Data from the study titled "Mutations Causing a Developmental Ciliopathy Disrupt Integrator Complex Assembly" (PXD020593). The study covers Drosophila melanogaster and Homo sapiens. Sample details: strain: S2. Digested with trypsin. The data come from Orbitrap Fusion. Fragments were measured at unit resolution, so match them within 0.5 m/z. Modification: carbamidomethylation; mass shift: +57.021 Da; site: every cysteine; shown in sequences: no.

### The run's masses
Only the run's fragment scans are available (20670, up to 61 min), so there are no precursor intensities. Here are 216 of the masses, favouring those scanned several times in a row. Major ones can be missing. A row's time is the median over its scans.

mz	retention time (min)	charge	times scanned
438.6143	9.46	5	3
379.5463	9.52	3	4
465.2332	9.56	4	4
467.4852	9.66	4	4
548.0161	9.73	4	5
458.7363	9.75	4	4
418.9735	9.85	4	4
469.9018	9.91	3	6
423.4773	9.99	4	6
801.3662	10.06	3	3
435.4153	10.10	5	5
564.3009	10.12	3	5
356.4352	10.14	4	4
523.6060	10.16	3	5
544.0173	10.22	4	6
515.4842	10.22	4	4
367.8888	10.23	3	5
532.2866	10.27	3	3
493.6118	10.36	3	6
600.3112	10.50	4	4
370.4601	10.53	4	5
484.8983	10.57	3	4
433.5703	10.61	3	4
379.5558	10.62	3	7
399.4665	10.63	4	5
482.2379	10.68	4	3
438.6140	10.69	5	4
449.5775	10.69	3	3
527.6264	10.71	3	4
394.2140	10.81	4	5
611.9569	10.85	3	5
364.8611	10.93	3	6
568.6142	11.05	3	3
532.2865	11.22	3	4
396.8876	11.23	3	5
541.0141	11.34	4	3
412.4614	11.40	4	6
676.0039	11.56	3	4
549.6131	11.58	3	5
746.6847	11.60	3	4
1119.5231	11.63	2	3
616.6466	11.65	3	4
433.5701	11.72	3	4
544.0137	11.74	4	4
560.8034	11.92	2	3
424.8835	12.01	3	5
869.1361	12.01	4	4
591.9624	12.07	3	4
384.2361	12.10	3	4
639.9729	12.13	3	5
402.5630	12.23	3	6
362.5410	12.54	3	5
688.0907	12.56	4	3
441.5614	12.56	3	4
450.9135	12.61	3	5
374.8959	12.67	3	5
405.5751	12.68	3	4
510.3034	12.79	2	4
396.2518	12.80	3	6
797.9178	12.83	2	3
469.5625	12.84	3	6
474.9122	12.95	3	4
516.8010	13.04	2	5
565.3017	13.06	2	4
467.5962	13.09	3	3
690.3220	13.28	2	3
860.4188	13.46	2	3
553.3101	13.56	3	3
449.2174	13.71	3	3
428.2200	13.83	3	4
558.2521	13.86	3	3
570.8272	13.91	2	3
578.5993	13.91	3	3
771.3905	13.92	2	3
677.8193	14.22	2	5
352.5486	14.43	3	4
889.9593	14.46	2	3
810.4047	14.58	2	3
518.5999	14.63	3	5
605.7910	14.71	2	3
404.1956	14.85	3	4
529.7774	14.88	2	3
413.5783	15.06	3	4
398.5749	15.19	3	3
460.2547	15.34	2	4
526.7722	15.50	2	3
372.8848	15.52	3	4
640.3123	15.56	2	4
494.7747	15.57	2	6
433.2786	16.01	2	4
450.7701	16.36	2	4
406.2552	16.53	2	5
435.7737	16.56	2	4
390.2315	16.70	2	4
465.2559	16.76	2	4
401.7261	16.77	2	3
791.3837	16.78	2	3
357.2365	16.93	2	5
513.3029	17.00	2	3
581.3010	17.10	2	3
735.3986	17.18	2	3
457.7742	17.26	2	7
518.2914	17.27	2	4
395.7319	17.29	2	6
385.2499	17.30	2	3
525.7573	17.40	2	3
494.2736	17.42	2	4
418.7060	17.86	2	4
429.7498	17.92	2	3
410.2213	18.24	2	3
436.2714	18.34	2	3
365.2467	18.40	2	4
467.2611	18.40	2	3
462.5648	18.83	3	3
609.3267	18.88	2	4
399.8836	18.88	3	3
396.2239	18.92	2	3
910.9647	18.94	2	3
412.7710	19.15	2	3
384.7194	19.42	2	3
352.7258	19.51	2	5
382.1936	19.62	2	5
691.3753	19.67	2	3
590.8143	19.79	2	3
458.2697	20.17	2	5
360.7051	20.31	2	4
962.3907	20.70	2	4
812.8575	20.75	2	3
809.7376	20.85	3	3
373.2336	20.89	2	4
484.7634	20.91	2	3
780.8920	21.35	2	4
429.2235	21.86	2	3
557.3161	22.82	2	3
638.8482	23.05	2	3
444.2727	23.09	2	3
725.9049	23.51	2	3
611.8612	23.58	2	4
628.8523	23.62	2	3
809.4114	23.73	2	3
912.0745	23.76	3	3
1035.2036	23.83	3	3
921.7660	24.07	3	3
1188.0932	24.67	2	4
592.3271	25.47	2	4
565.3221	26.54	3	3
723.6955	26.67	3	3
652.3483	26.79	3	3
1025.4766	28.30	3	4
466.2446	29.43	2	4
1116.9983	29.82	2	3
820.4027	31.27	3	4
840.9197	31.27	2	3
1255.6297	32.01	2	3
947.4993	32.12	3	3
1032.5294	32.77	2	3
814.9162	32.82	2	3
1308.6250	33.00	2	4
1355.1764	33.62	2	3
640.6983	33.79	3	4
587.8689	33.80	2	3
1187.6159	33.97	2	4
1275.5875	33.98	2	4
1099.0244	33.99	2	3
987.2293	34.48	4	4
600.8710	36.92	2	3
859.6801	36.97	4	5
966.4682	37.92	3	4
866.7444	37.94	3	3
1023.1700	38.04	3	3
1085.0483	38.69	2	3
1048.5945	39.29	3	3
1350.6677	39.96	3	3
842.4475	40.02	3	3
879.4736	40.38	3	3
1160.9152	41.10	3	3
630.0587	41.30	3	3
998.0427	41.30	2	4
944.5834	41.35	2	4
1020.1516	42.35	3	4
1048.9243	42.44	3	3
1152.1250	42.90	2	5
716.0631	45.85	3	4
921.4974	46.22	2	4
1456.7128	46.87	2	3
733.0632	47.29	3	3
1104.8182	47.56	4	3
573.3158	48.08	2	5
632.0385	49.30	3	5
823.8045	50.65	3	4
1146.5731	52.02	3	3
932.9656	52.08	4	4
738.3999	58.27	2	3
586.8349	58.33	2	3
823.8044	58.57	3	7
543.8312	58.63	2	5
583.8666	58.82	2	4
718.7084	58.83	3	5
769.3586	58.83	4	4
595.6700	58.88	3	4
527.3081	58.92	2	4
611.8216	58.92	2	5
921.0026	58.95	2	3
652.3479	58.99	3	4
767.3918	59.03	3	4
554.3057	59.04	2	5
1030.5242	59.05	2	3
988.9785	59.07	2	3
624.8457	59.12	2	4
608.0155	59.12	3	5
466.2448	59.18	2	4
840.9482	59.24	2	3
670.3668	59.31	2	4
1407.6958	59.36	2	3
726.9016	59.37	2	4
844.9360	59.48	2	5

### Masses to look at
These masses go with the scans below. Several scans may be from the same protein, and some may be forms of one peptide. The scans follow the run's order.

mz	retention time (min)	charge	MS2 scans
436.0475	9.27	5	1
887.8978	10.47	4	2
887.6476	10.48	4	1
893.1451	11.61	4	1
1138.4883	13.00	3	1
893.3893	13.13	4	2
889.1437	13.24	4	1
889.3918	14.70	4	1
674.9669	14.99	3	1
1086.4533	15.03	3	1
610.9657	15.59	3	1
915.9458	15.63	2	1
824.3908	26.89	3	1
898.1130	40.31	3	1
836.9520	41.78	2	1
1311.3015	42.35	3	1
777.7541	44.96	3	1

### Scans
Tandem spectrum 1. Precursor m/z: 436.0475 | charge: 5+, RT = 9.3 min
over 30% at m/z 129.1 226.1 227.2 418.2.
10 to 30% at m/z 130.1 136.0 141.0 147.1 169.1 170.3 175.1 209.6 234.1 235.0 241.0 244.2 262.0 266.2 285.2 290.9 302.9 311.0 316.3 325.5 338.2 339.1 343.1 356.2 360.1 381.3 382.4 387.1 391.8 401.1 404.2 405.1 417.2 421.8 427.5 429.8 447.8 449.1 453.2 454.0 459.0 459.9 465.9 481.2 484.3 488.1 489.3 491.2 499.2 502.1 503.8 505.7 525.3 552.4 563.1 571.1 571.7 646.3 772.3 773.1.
Peak annotations: 147.1 = y1 | 234.1 = y2 | 418.2 = y4 | 489.3 = y5 | 772.3 = y8 | 499.2 = y10++ | 285.2 = b2 | 404.2 = b8++ | 129.1 = a1 or y1-H2O
Rank 1: RKPVPAASEDKPKPSVAPSSK
Confidence: secure
Protein: Histone acetyltransferase (chm, Q9NHW0)

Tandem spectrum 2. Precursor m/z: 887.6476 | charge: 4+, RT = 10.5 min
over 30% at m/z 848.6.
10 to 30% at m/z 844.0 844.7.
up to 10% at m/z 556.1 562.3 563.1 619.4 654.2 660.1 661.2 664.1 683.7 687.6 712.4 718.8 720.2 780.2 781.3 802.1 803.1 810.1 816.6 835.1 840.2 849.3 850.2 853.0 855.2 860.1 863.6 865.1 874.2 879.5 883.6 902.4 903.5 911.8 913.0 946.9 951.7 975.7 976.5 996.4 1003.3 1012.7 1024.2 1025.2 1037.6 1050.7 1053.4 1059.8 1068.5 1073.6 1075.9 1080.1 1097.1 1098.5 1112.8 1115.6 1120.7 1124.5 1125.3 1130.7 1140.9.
Peak annotations: 996.4 = y10 | 1124.5 = y12 | 975.7 = y21++ | 1068.5 = y23++ | 1097.1 = y24++ | 1098.5 = y36+++ | 1125.3 = y12 13C
Rank 1: GTPGSGSSQSNGHNSGAN[Deamidated]GSTGSSVHLAGAGAHPSNTNK
Confidence: favoured
Not ruled out: GTPGSGSSQSN[Deamidated]GHNSGANGSTGSSVHLAGAGAHPSNTNK (outside chance)
These differ only in where the modification sits.
Protein: RH61522p (EG:115C2.8, Q8MRZ9)

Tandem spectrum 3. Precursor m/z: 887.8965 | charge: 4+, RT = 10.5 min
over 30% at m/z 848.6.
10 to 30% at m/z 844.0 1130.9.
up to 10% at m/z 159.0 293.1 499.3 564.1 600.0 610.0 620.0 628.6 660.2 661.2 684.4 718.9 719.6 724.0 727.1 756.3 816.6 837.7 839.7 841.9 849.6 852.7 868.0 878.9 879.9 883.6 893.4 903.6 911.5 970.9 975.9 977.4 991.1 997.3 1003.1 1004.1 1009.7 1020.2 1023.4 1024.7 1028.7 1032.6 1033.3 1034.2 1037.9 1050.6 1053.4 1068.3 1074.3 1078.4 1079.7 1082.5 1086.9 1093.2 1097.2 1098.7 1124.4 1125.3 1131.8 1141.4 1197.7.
Peak annotations: 660.2 = y6 | 1053.4 = y11 | 1124.4 = y12 | 1068.3 = y23++ | 1197.7 = y26++ | 1050.6 = y34+++ | 1130.9 = y37+++ | 159.0 = b2 | 844.0 = y18-H2O++ | 661.2 = y6 13C
Rank 1: GTPGSGSSQSNGHNSGAN[Deamidated]GSTGSSVHLAGAGAHPSNTNK as its M+1 isotope
Confidence: uncertain
Not ruled out: GTPGSGSSQSN[Deamidated]GHNSGANGSTGSSVHLAGAGAHPSNTNK as its M+1 isotope (outside chance); GTPGSGSSQSNGHNSGANGSTGSSVHLAGAGAHPSNTN[Deamidated]K as its M+1 isotope (outside chance); GTPGSGSSQSNGHNSGANGSTGSSVHLAGAGAHPSN[Deamidated]TNK as its M+1 isotope (outside chance)
Protein: RH61522p (EG:115C2.8, Q8MRZ9), if the peptide is right

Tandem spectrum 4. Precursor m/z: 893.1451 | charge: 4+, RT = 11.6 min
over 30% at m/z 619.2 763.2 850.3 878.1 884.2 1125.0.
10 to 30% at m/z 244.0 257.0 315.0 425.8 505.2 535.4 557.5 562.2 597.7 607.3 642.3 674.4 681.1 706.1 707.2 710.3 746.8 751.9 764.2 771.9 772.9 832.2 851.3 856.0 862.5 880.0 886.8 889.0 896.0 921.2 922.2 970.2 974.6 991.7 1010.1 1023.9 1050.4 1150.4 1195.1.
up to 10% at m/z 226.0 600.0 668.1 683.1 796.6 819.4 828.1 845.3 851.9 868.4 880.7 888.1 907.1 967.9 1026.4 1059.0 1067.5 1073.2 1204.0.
Peak annotations: 505.2 = y5 | 562.2 = y6 | 619.2 = y7 | 763.2 = y9 | 850.3 = y10 | 425.8 = y10++ | 921.2 = y11 | 1050.4 = y12 | 884.2 = y19++ | 535.4 = b9++ | 607.3 = b11++ | 771.9 = b14++ | 845.3 = b15++ | 1023.9 = b19++ | 1067.5 = b20++ | 1204.0 = b23++ | 764.2 = y9 13C | 922.2 = y11 13C
Rank 1: RRNESVVNNGSSLEM[Oxidation]GGNESNSANEASGSGGGSGER
Confidence: probable
Protein: Inhibitor of growth protein (Dmel\CG7379, Q9VEF5)

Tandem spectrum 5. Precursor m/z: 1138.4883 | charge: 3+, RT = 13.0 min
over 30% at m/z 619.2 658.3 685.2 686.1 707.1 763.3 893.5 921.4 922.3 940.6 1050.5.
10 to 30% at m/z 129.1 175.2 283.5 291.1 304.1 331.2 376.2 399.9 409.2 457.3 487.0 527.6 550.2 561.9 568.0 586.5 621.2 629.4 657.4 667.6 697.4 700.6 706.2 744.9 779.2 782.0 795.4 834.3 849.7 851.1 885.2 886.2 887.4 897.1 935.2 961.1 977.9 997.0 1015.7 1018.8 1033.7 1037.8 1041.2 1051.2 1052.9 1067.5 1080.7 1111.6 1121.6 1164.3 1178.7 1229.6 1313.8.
Compared with scan 4, the neutral mass is about 156.11 Da lighter. The peaks in common include scan 4's y7, y9, y11 and y12. Moved by the same mass, divided by the ion's charge: that scan's b9++ to 457.3 (b8++ here).
Peak annotations: 175.2 = y1 | 304.1 = y2 | 619.2 = y7 | 706.2 = y8 | 763.3 = y9 | 921.4 = y11 | 1050.5 = y12 | 1164.3 = y13 | 940.6 = y21++ | 685.2 = b6 | 457.3 = b8++ | 629.4 = b12++ | 129.1 = a1 | 1229.6 = a12 | 686.1 = b6 13C
Rank 1: RNESVVNNGSSLEM[Oxidation]GGNESNSANEASGSGGGSGER
Confidence: secure
Protein: Inhibitor of growth protein (Dmel\CG7379, Q9VEF5)

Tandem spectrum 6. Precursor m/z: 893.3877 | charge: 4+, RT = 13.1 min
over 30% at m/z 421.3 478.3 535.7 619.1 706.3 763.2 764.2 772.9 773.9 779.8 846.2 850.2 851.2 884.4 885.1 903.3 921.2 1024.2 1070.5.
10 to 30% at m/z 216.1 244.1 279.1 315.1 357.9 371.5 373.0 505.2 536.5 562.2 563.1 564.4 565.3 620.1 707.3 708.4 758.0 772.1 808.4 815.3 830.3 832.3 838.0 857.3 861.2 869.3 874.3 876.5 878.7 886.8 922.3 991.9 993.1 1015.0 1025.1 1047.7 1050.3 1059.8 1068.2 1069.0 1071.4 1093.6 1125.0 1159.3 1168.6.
Compared with scan 4, the neutral mass is about 0.97 Da heavier. Shared peaks include that scan's b19++, y5, y6, y7, y9, y10, y11 and y12.
Peak annotations: 505.2 = y5 | 562.2 = y6 | 619.1 = y7 | 706.3 = y8 | 763.2 = y9 | 850.2 = y10 | 921.2 = y11 | 1050.3 = y12 | 421.3 = b7++ | 478.3 = b8++ | 1070.5 = b9 | 535.7 = b9++ | 564.4 = b10++ | 874.3 = b16++ | 1024.2 = b19++ | 1068.2 = b20++ | 1125.0 = b21++ | 1168.6 = b22++ | 832.3 = y10-H2O | 884.4 = y19++ or b25+++ | 620.1 = y7 13C | 707.3 = y8 13C | 764.2 = y9 13C | 922.3 = y11 13C | 1071.4 = b9 13C
Rank 1: RRNESVVNN[Deamidated]GSSLEM[Oxidation]GGNESNSANEASGSGGGSGER
Confidence: probable
Protein: Inhibitor of growth protein (Dmel\CG7379, Q9VEF5)

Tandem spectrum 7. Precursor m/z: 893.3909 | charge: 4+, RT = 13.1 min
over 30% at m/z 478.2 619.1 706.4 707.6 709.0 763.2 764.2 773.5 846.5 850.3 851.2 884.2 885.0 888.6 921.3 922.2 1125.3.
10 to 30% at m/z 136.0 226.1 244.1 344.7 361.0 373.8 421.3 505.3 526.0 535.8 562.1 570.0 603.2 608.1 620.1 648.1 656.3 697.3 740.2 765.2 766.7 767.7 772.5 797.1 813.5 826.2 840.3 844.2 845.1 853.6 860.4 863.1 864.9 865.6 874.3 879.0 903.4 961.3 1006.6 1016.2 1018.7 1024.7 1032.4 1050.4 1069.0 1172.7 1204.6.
Same precursor as scan 6 and at about the same time. Recurring here: scan 6's y5, y6, y7, y8, y9, y10, y11 and y12.
Peak annotations: 361.0 = y3 | 505.3 = y5 | 562.1 = y6 | 619.1 = y7 | 706.4 = y8 | 763.2 = y9 | 850.3 = y10 | 921.3 = y11 | 1050.4 = y12 | 421.3 = b7++ | 478.2 = b8++ | 535.8 = b9++ | 772.5 = b14++ | 874.3 = b16++ | 1125.3 = b21++ | 1032.4 = y12-H2O | 884.2 = y19++ or b25+++ | 620.1 = y7 13C | 764.2 = y9 13C | 851.2 = y10 13C | 922.2 = y11 13C
Rank 1: RRNESVVNN[Deamidated]GSSLEM[Oxidation]GGNESNSANEASGSGGGSGER
Confidence: probable
Protein: Inhibitor of growth protein (Dmel\CG7379, Q9VEF5)

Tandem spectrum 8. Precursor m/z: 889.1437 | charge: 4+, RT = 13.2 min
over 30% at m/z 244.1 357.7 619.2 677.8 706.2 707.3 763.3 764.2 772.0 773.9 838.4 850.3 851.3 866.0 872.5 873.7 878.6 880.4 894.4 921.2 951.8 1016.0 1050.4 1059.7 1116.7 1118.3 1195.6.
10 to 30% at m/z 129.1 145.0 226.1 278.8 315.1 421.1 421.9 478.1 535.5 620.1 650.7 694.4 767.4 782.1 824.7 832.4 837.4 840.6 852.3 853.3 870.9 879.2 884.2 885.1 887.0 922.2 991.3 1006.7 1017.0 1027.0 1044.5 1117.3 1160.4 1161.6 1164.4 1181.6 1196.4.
Relative to scan 4, the neutral mass is about 16.01 Da lighter. The peaks in common include that scan's b14++, y7, y9, y10, y11, y12 and y19++. Shifted by that mass, divided by the ion's charge: that scan's b15++ to 837.4, b19++ to 1016.0, b20++ to 1059.7, b23++ to 1195.6.
Peak annotations: 619.2 = y7 | 706.2 = y8 | 763.3 = y9 | 850.3 = y10 | 921.2 = y11 | 1050.4 = y12 | 1164.4 = y13 | 884.2 = y19++ | 278.8 = b4++ | 421.1 = b7++ | 478.1 = b8++ | 650.7 = b12++ | 707.3 = b13++ | 772.0 = b14++ | 837.4 = b15++ | 866.0 = b16++ | 894.4 = b17++ | 951.8 = b18++ | 1016.0 = b19++ | 677.8 = b19+++ | 1059.7 = b20++ | 1116.7 = b21++ | 1160.4 = b22++ | 773.9 = b22+++ | 1195.6 = b23++ | 878.6 = b25+++ | 129.1 = a1 | 1006.7 = y22++ or b19-H2O++ | 620.1 = y7 13C | 764.2 = y9 13C | 922.2 = y11 13C
Rank 1: RRNESVVNNGSSLEMGGNESNSANEASGSGGGSGER
Confidence: secure
Protein: Inhibitor of growth protein (Dmel\CG7379, Q9VEF5)

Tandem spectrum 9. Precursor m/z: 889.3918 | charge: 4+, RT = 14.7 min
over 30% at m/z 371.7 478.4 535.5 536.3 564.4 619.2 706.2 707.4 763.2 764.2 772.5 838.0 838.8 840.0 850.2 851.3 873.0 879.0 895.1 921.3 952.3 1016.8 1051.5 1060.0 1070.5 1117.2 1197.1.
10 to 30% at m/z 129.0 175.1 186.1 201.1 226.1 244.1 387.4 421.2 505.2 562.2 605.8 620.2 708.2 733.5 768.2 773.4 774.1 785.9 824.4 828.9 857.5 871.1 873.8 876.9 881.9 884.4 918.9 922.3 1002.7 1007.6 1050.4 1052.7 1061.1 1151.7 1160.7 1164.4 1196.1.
Compared with scan 8, this peptide measures about 0.99 Da heavier. The peaks in common include that scan's y7, y8, y9, y10, y11, y12, y13 and y19++.
Peak annotations: 175.1 = y1 | 505.2 = y5 | 562.2 = y6 | 619.2 = y7 | 706.2 = y8 | 763.2 = y9 | 850.2 = y10 | 921.3 = y11 | 1050.4 = y12 | 1164.4 = y13 | 884.4 = y19++ | 371.7 = b6++ | 421.2 = b7++ | 478.4 = b8++ | 1070.5 = b9 | 564.4 = b10++ | 772.5 = b14++ | 838.0 = b15++ | 895.1 = b17++ | 952.3 = b18++ | 1016.8 = b19++ | 1060.0 = b20++ | 1117.2 = b21++ | 1160.7 = b22++ | 774.1 = b22+++ | 1196.1 = b23++ | 879.0 = b25+++ | 824.4 = b7-NH3 | 1007.6 = b19-H2O++ | 129.0 = a1 | 620.2 = y7 13C | 764.2 = y9 13C | 851.3 = y10 13C | 922.3 = y11 13C
Rank 1: RRNESVVNN[Deamidated]GSSLEMGGNESNSANEASGSGGGSGER
Confidence: probable
Not ruled out: RRNESVVN[Deamidated]NGSSLEMGGNESNSANEASGSGGGSGER (outside chance)
These differ only in where the modification sits.
Protein: Inhibitor of growth protein (Dmel\CG7379, Q9VEF5)

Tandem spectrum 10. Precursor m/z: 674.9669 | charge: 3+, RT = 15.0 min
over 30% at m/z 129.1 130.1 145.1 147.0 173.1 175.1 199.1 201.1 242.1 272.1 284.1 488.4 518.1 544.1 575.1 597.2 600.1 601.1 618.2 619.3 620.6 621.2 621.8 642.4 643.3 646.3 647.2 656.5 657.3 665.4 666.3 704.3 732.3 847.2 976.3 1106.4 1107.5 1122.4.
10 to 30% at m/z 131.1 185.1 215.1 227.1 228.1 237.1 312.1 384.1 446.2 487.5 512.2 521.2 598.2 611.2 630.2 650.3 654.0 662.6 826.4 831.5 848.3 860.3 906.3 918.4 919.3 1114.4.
Peak annotations: 147.0 = y1 | 284.1 = y2 | 518.1 = y4 | 619.3 = y5 | 918.4 = y8 | 384.1 = b3 | 847.2 = b7 | 976.3 = b8 | 646.3 = b11++ or y11++ | 732.3 = b6 or y6 | 848.3 = b7 13C
Rank 1: FVHSTCDEEADLTAYHK
Confidence: secure
Protein: HL01030p (Lpt, Q9W1H0)

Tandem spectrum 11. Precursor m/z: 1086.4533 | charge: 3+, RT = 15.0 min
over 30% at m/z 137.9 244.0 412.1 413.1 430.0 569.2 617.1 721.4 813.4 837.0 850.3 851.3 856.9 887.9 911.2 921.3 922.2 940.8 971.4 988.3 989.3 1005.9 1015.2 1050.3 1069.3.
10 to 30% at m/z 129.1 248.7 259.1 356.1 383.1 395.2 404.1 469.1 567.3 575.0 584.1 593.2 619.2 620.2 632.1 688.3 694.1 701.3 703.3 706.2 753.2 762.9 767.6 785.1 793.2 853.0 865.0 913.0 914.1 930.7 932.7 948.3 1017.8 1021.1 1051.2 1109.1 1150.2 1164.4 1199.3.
Compared with scan 5, the neutral mass is about 156.11 Da lighter. Shared peaks include scan 5's y7, y8, y11, y12, y13 and y21++.
Peak annotations: 619.2 = y7 | 706.2 = y8 | 850.3 = y10 | 921.3 = y11 | 1050.3 = y12 | 1164.4 = y13 | 940.8 = y21++ | 244.0 = b2 | 430.0 = b4 | 988.3 = b10 | 911.2 = b18++ | 753.2 = y17-H2O++ | 412.1 = b4-H2O | 413.1 = b4-NH3 | 922.2 = y11 13C
Rank 1: NESVVNNGSSLEM[Oxidation]GGNESNSANEASGSGGGSGER
Confidence: probable
Protein: Inhibitor of growth protein (Dmel\CG7379, Q9VEF5)

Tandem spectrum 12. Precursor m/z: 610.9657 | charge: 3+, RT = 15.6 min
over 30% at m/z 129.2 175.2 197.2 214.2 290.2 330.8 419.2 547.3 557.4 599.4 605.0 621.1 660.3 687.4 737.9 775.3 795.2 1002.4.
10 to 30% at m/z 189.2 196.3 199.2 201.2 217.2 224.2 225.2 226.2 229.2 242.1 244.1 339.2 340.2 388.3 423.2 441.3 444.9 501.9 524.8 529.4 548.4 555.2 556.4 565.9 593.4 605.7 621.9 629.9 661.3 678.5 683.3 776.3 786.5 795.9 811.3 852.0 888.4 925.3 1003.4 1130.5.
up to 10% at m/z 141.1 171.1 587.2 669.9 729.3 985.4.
Peak annotations: 175.2 = y1 | 290.2 = y2 | 419.2 = y3 | 547.3 = y4 | 660.3 = y5 | 330.8 = y5++ | 775.3 = y6 | 388.3 = y6++ | 888.4 = y7 | 444.9 = y7++ | 1002.4 = y8 | 501.9 = y8++ | 1130.5 = y9 | 565.9 = y9++ | 629.9 = y10++ | 687.4 = y11++ | 737.9 = y12++ | 795.2 = y13++ | 852.0 = y14++ | 242.1 = b2 | 224.2 = b2-H2O | 339.2 = b3-H2O | 340.2 = b3-NH3 | 555.2 = b5-H2O | 683.3 = b6-H2O | 214.2 = a2 | 605.0 = p-H2O+++ | 548.4 = y4 13C | 661.3 = y5 13C | 776.3 = y6 13C | 1003.4 = y8 13C
Rank 1: QLDTDQQNLDLKEDR
Confidence: secure
Protein: Inhibitor of growth protein (Dmel\CG7379, Q9VEF5)

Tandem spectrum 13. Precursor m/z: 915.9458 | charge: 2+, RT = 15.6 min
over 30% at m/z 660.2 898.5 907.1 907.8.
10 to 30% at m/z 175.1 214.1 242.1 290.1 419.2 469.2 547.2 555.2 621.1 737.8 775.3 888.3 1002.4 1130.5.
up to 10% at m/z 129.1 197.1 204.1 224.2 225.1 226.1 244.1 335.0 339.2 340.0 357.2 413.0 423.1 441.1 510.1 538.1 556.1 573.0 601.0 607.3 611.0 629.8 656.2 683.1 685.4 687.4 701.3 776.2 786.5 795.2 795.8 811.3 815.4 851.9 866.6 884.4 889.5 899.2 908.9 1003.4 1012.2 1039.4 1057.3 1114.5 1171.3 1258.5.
Same neutral mass as scan 12, in a different charge state and at about the same time. The peaks in common include that scan's y6, y7, y8, y9, y10++, y11++, y12++ and y14++.
Peak annotations: 175.1 = y1 | 290.1 = y2 | 419.2 = y3 | 547.2 = y4 | 660.2 = y5 | 775.3 = y6 | 888.3 = y7 | 1002.4 = y8 | 1130.5 = y9 | 1258.5 = y10 | 629.8 = y10++ | 687.4 = y11++ | 737.8 = y12++ | 851.9 = y14++ | 242.1 = b2 | 357.2 = b3 | 573.0 = b5 | 701.3 = b6 | 1171.3 = b10 | 786.5 = y13-H2O++ | 224.2 = b2-H2O | 225.1 = b2-NH3 | 339.2 = b3-H2O | 441.1 = b4-NH3 | 555.2 = b5-H2O | 683.1 = b6-H2O | 811.3 = b7-H2O | 1039.4 = b9-NH3 | 214.1 = a2 | 907.1 = p-H2O++ | 907.8 = p-NH3++ | 776.2 = y6 13C | 889.5 = y7 13C | 1003.4 = y8 13C
Rank 1: QLDTDQQNLDLKEDR
Confidence: secure
Protein: Inhibitor of growth protein (Dmel\CG7379, Q9VEF5)

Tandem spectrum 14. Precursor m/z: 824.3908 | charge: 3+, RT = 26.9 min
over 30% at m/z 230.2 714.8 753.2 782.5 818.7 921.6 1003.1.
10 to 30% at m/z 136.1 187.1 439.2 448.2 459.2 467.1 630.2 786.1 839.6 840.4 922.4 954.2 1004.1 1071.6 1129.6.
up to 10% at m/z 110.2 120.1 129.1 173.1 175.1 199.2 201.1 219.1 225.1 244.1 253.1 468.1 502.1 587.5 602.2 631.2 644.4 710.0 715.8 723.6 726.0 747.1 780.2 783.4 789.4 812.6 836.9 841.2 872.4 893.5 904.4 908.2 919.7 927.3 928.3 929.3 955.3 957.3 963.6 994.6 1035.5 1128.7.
Peak annotations: 175.1 = y1 | 459.2 = y4 | 230.2 = y4++ | 644.4 = y12++ | 726.0 = y13++ | 782.5 = y14++ | 840.4 = y15++ | 921.6 = y16++ | 1003.1 = y17++ | 1071.6 = y18++ | 714.8 = y18+++ | 753.2 = y19+++ | 786.1 = y20+++ | 467.1 = b4 | 630.2 = b5 | 908.2 = b7 | 957.3 = y9-NH3 | 187.1 = a2 | 439.2 = a4 | 602.2 = a5 | 818.7 = p-H2O+++ | 110.2 = immonium H | 136.1 = immonium Y | 468.1 = b4 13C
Rank 1: DVDHYYDLYLSLQNSADAGRR
Confidence: secure
Protein: Inhibitor of growth protein (Dmel\CG7379, Q9VEF5)

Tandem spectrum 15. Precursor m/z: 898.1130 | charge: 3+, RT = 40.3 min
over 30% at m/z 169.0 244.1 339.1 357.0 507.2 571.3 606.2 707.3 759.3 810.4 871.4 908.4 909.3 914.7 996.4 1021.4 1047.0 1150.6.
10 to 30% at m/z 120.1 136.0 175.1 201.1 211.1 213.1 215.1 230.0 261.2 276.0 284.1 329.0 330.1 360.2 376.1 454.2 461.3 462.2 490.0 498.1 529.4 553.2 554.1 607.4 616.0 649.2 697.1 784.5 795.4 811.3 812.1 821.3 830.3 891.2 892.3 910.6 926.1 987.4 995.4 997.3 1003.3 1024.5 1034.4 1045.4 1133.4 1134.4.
Peak annotations: 175.1 = y1 | 360.2 = y3 | 507.2 = y4 | 606.2 = y5 | 707.3 = y6 | 821.3 = y7 | 908.4 = y8 | 1021.4 = y9 | 1150.6 = y10 | 571.3 = b6 | 871.4 = b9 | 1133.4 = b11 | 616.0 = b12++ | 357.0 = b4-H2O | 454.2 = b5-H2O | 553.2 = b6-H2O | 892.3 = p-H2O+++ | 120.1 = immonium F | 909.3 = y8 13C
Rank 1: N[Deamidated]GTTPVSNVFDPLQAEISNTVFANR
Confidence: probable
Protein: HL01030p (Lpt, Q9W1H0)

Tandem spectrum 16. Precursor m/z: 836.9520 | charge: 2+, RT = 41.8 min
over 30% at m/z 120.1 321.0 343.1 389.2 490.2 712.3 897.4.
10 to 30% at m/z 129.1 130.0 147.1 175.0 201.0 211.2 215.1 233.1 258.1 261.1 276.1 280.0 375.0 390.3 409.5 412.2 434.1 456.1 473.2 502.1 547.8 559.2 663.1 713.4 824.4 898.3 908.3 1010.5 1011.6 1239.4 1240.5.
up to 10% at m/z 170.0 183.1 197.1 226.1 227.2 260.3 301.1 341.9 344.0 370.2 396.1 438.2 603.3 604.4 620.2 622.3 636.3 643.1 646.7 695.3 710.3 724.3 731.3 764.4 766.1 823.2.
Peak annotations: 147.1 = y1 | 276.1 = y2 | 389.2 = y3 | 502.1 = y4 | 712.3 = y6 | 897.4 = y8 | 1010.5 = y9 | 1239.4 = y11 | 620.2 = y11++ | 321.0 = b2 | 434.1 = b3 | 663.1 = b5 | 129.1 = y1-H2O | 130.0 = y1-NH3 | 258.1 = y2-H2O | 695.3 = y6-NH3 | 120.1 = immonium F | 390.3 = y3 13C | 713.4 = y6 13C | 898.3 = y8 13C | 1011.6 = y9 13C | 1240.5 = y11 13C
Rank 1: [Acetyl]-MFLNDIGQPLILEK
Confidence: secure
Protein: IP19832p (CG34008-RA, A8E6W5)

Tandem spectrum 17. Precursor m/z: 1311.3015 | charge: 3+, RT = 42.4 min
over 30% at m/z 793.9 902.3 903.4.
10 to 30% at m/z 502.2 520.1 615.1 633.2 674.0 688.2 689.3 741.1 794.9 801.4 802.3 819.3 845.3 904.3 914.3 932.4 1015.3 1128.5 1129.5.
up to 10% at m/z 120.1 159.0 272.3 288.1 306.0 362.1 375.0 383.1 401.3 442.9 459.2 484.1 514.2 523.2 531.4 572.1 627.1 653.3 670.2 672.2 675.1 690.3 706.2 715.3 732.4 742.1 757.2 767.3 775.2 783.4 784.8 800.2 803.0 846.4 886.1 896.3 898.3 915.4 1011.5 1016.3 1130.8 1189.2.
Peak annotations: 375.0 = y3 | 633.2 = y5 | 845.3 = y7 | 902.3 = y8 | 1015.3 = y9 | 1128.5 = y10 | 793.9 = y14++ | 306.0 = b3 | 520.1 = b5 | 706.2 = b6 | 819.3 = b7 | 932.4 = b8 | 615.1 = y5-H2O | 288.1 = b3-H2O | 502.2 = b5-H2O | 688.2 = b6-H2O | 801.4 = b7-H2O | 914.3 = b8-H2O | 1011.5 = b9-H2O | 120.1 = immonium F | 802.3 = b7-H2O 13C | 846.4 = y7 13C | 903.4 = y8 13C | 915.4 = b8-H2O 13C | 1016.3 = y9 13C | 1129.5 = y10 13C
Rank 1: SAFLTWLIPTQDSPDPQEGFDPPTYLIGPDEELSR
Confidence: probable
Protein: RH61522p (EG:115C2.8, Q8MRZ9)

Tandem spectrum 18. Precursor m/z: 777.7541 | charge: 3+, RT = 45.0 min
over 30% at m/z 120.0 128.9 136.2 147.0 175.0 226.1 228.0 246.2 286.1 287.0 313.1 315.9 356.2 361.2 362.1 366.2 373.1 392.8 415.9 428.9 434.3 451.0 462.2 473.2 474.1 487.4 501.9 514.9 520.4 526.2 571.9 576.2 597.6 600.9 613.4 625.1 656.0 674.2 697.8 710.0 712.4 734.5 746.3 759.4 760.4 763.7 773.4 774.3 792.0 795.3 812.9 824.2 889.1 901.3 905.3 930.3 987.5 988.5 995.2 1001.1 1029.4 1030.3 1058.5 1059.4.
Peak annotations: 147.0 = y1 | 246.2 = y2 | 361.2 = y3 | 474.1 = y4 | 674.2 = y6 | 773.4 = y7 | 987.5 = y9 | 1058.5 = y10 | 373.1 = b3 | 901.3 = b8 | 1029.4 = b10 | 571.9 = b11++ | 128.9 = y1-H2O | 228.0 = y2-H2O | 1030.3 = b10 13C
Rank 1: QLMNPM[Oxidation]AVAGLMATLVSLLDVK
Confidence: probable
Not ruled out: QLMNPMAVAGLM[Oxidation]ATLVSLLDVK (outside chance)
These differ only in where the modification sits.
Protein: 26S proteasome non-ATPase regulatory subunit 2 (Rpn1, Q9VW54)

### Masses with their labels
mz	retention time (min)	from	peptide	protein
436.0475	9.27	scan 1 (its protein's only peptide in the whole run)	RKPVPAASEDKPKPSVAPSSK	chm (rests on one peptide)
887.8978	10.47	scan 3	GTPGSGSSQSNGHNSGAN[Deamidated]GSTGSSVHLAGAGAHPSNTNK as its M+1 isotope (only a guess)	EG:115C2.8, if the peptide is right
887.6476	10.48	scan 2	GTPGSGSSQSNGHNSGAN[Deamidated]GSTGSSVHLAGAGAHPSNTNK (site uncertain)	EG:115C2.8
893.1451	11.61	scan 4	RRNESVVNNGSSLEM[Oxidation]GGNESNSANEASGSGGGSGER	Inhibitor of growth protein (Q9VEF5)
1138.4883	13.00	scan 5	RNESVVNNGSSLEM[Oxidation]GGNESNSANEASGSGGGSGER	Inhibitor of growth protein (Q9VEF5)
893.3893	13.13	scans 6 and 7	RRNESVVNN[Deamidated]GSSLEM[Oxidation]GGNESNSANEASGSGGGSGER	Inhibitor of growth protein (Q9VEF5)
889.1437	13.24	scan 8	RRNESVVNNGSSLEMGGNESNSANEASGSGGGSGER	Inhibitor of growth protein (Q9VEF5)
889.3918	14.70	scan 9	RRNESVVNN[Deamidated]GSSLEMGGNESNSANEASGSGGGSGER (site uncertain)	Inhibitor of growth protein (Q9VEF5)
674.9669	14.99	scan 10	FVHSTCDEEADLTAYHK	Lpt
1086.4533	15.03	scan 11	NESVVNNGSSLEM[Oxidation]GGNESNSANEASGSGGGSGER	Inhibitor of growth protein (Q9VEF5)
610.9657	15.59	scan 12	QLDTDQQNLDLKEDR	Inhibitor of growth protein (Q9VEF5)
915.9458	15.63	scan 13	QLDTDQQNLDLKEDR	Inhibitor of growth protein (Q9VEF5)
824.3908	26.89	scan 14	DVDHYYDLYLSLQNSADAGRR	Inhibitor of growth protein (Q9VEF5)
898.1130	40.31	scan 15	N[Deamidated]GTTPVSNVFDPLQAEISNTVFANR	Lpt
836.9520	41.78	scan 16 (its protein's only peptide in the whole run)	[Acetyl]-MFLNDIGQPLILEK	IP19832p (A8E6W5) (rests on one peptide)
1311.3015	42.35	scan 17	SAFLTWLIPTQDSPDPQEGFDPPTYLIGPDEELSR	EG:115C2.8
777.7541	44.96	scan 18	QLMNPM[Oxidation]AVAGLMATLVSLLDVK (site uncertain)	Rpn1

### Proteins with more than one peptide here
- Scans 2 and 17: 2 peptides of RH61522p (EG:115C2.8, Q8MRZ9). These scans cover residues 194-232 and 313-347 of its 408 residues. Scan 3 may belong here too.
- Scans 4, 5, 6, 7, 8, 9, 11, 12, 13 and 14: 5 peptides of Inhibitor of growth protein (Dmel\CG7379, Q9VEF5). These scans cover residues 52-72, 110-124 and 235-270 of its 433 residues.
- Scans 10 and 15: 2 peptides of HL01030p (Lpt, Q9W1H0). These scans cover residues 361-377 and 1005-1029 of its 1482 residues.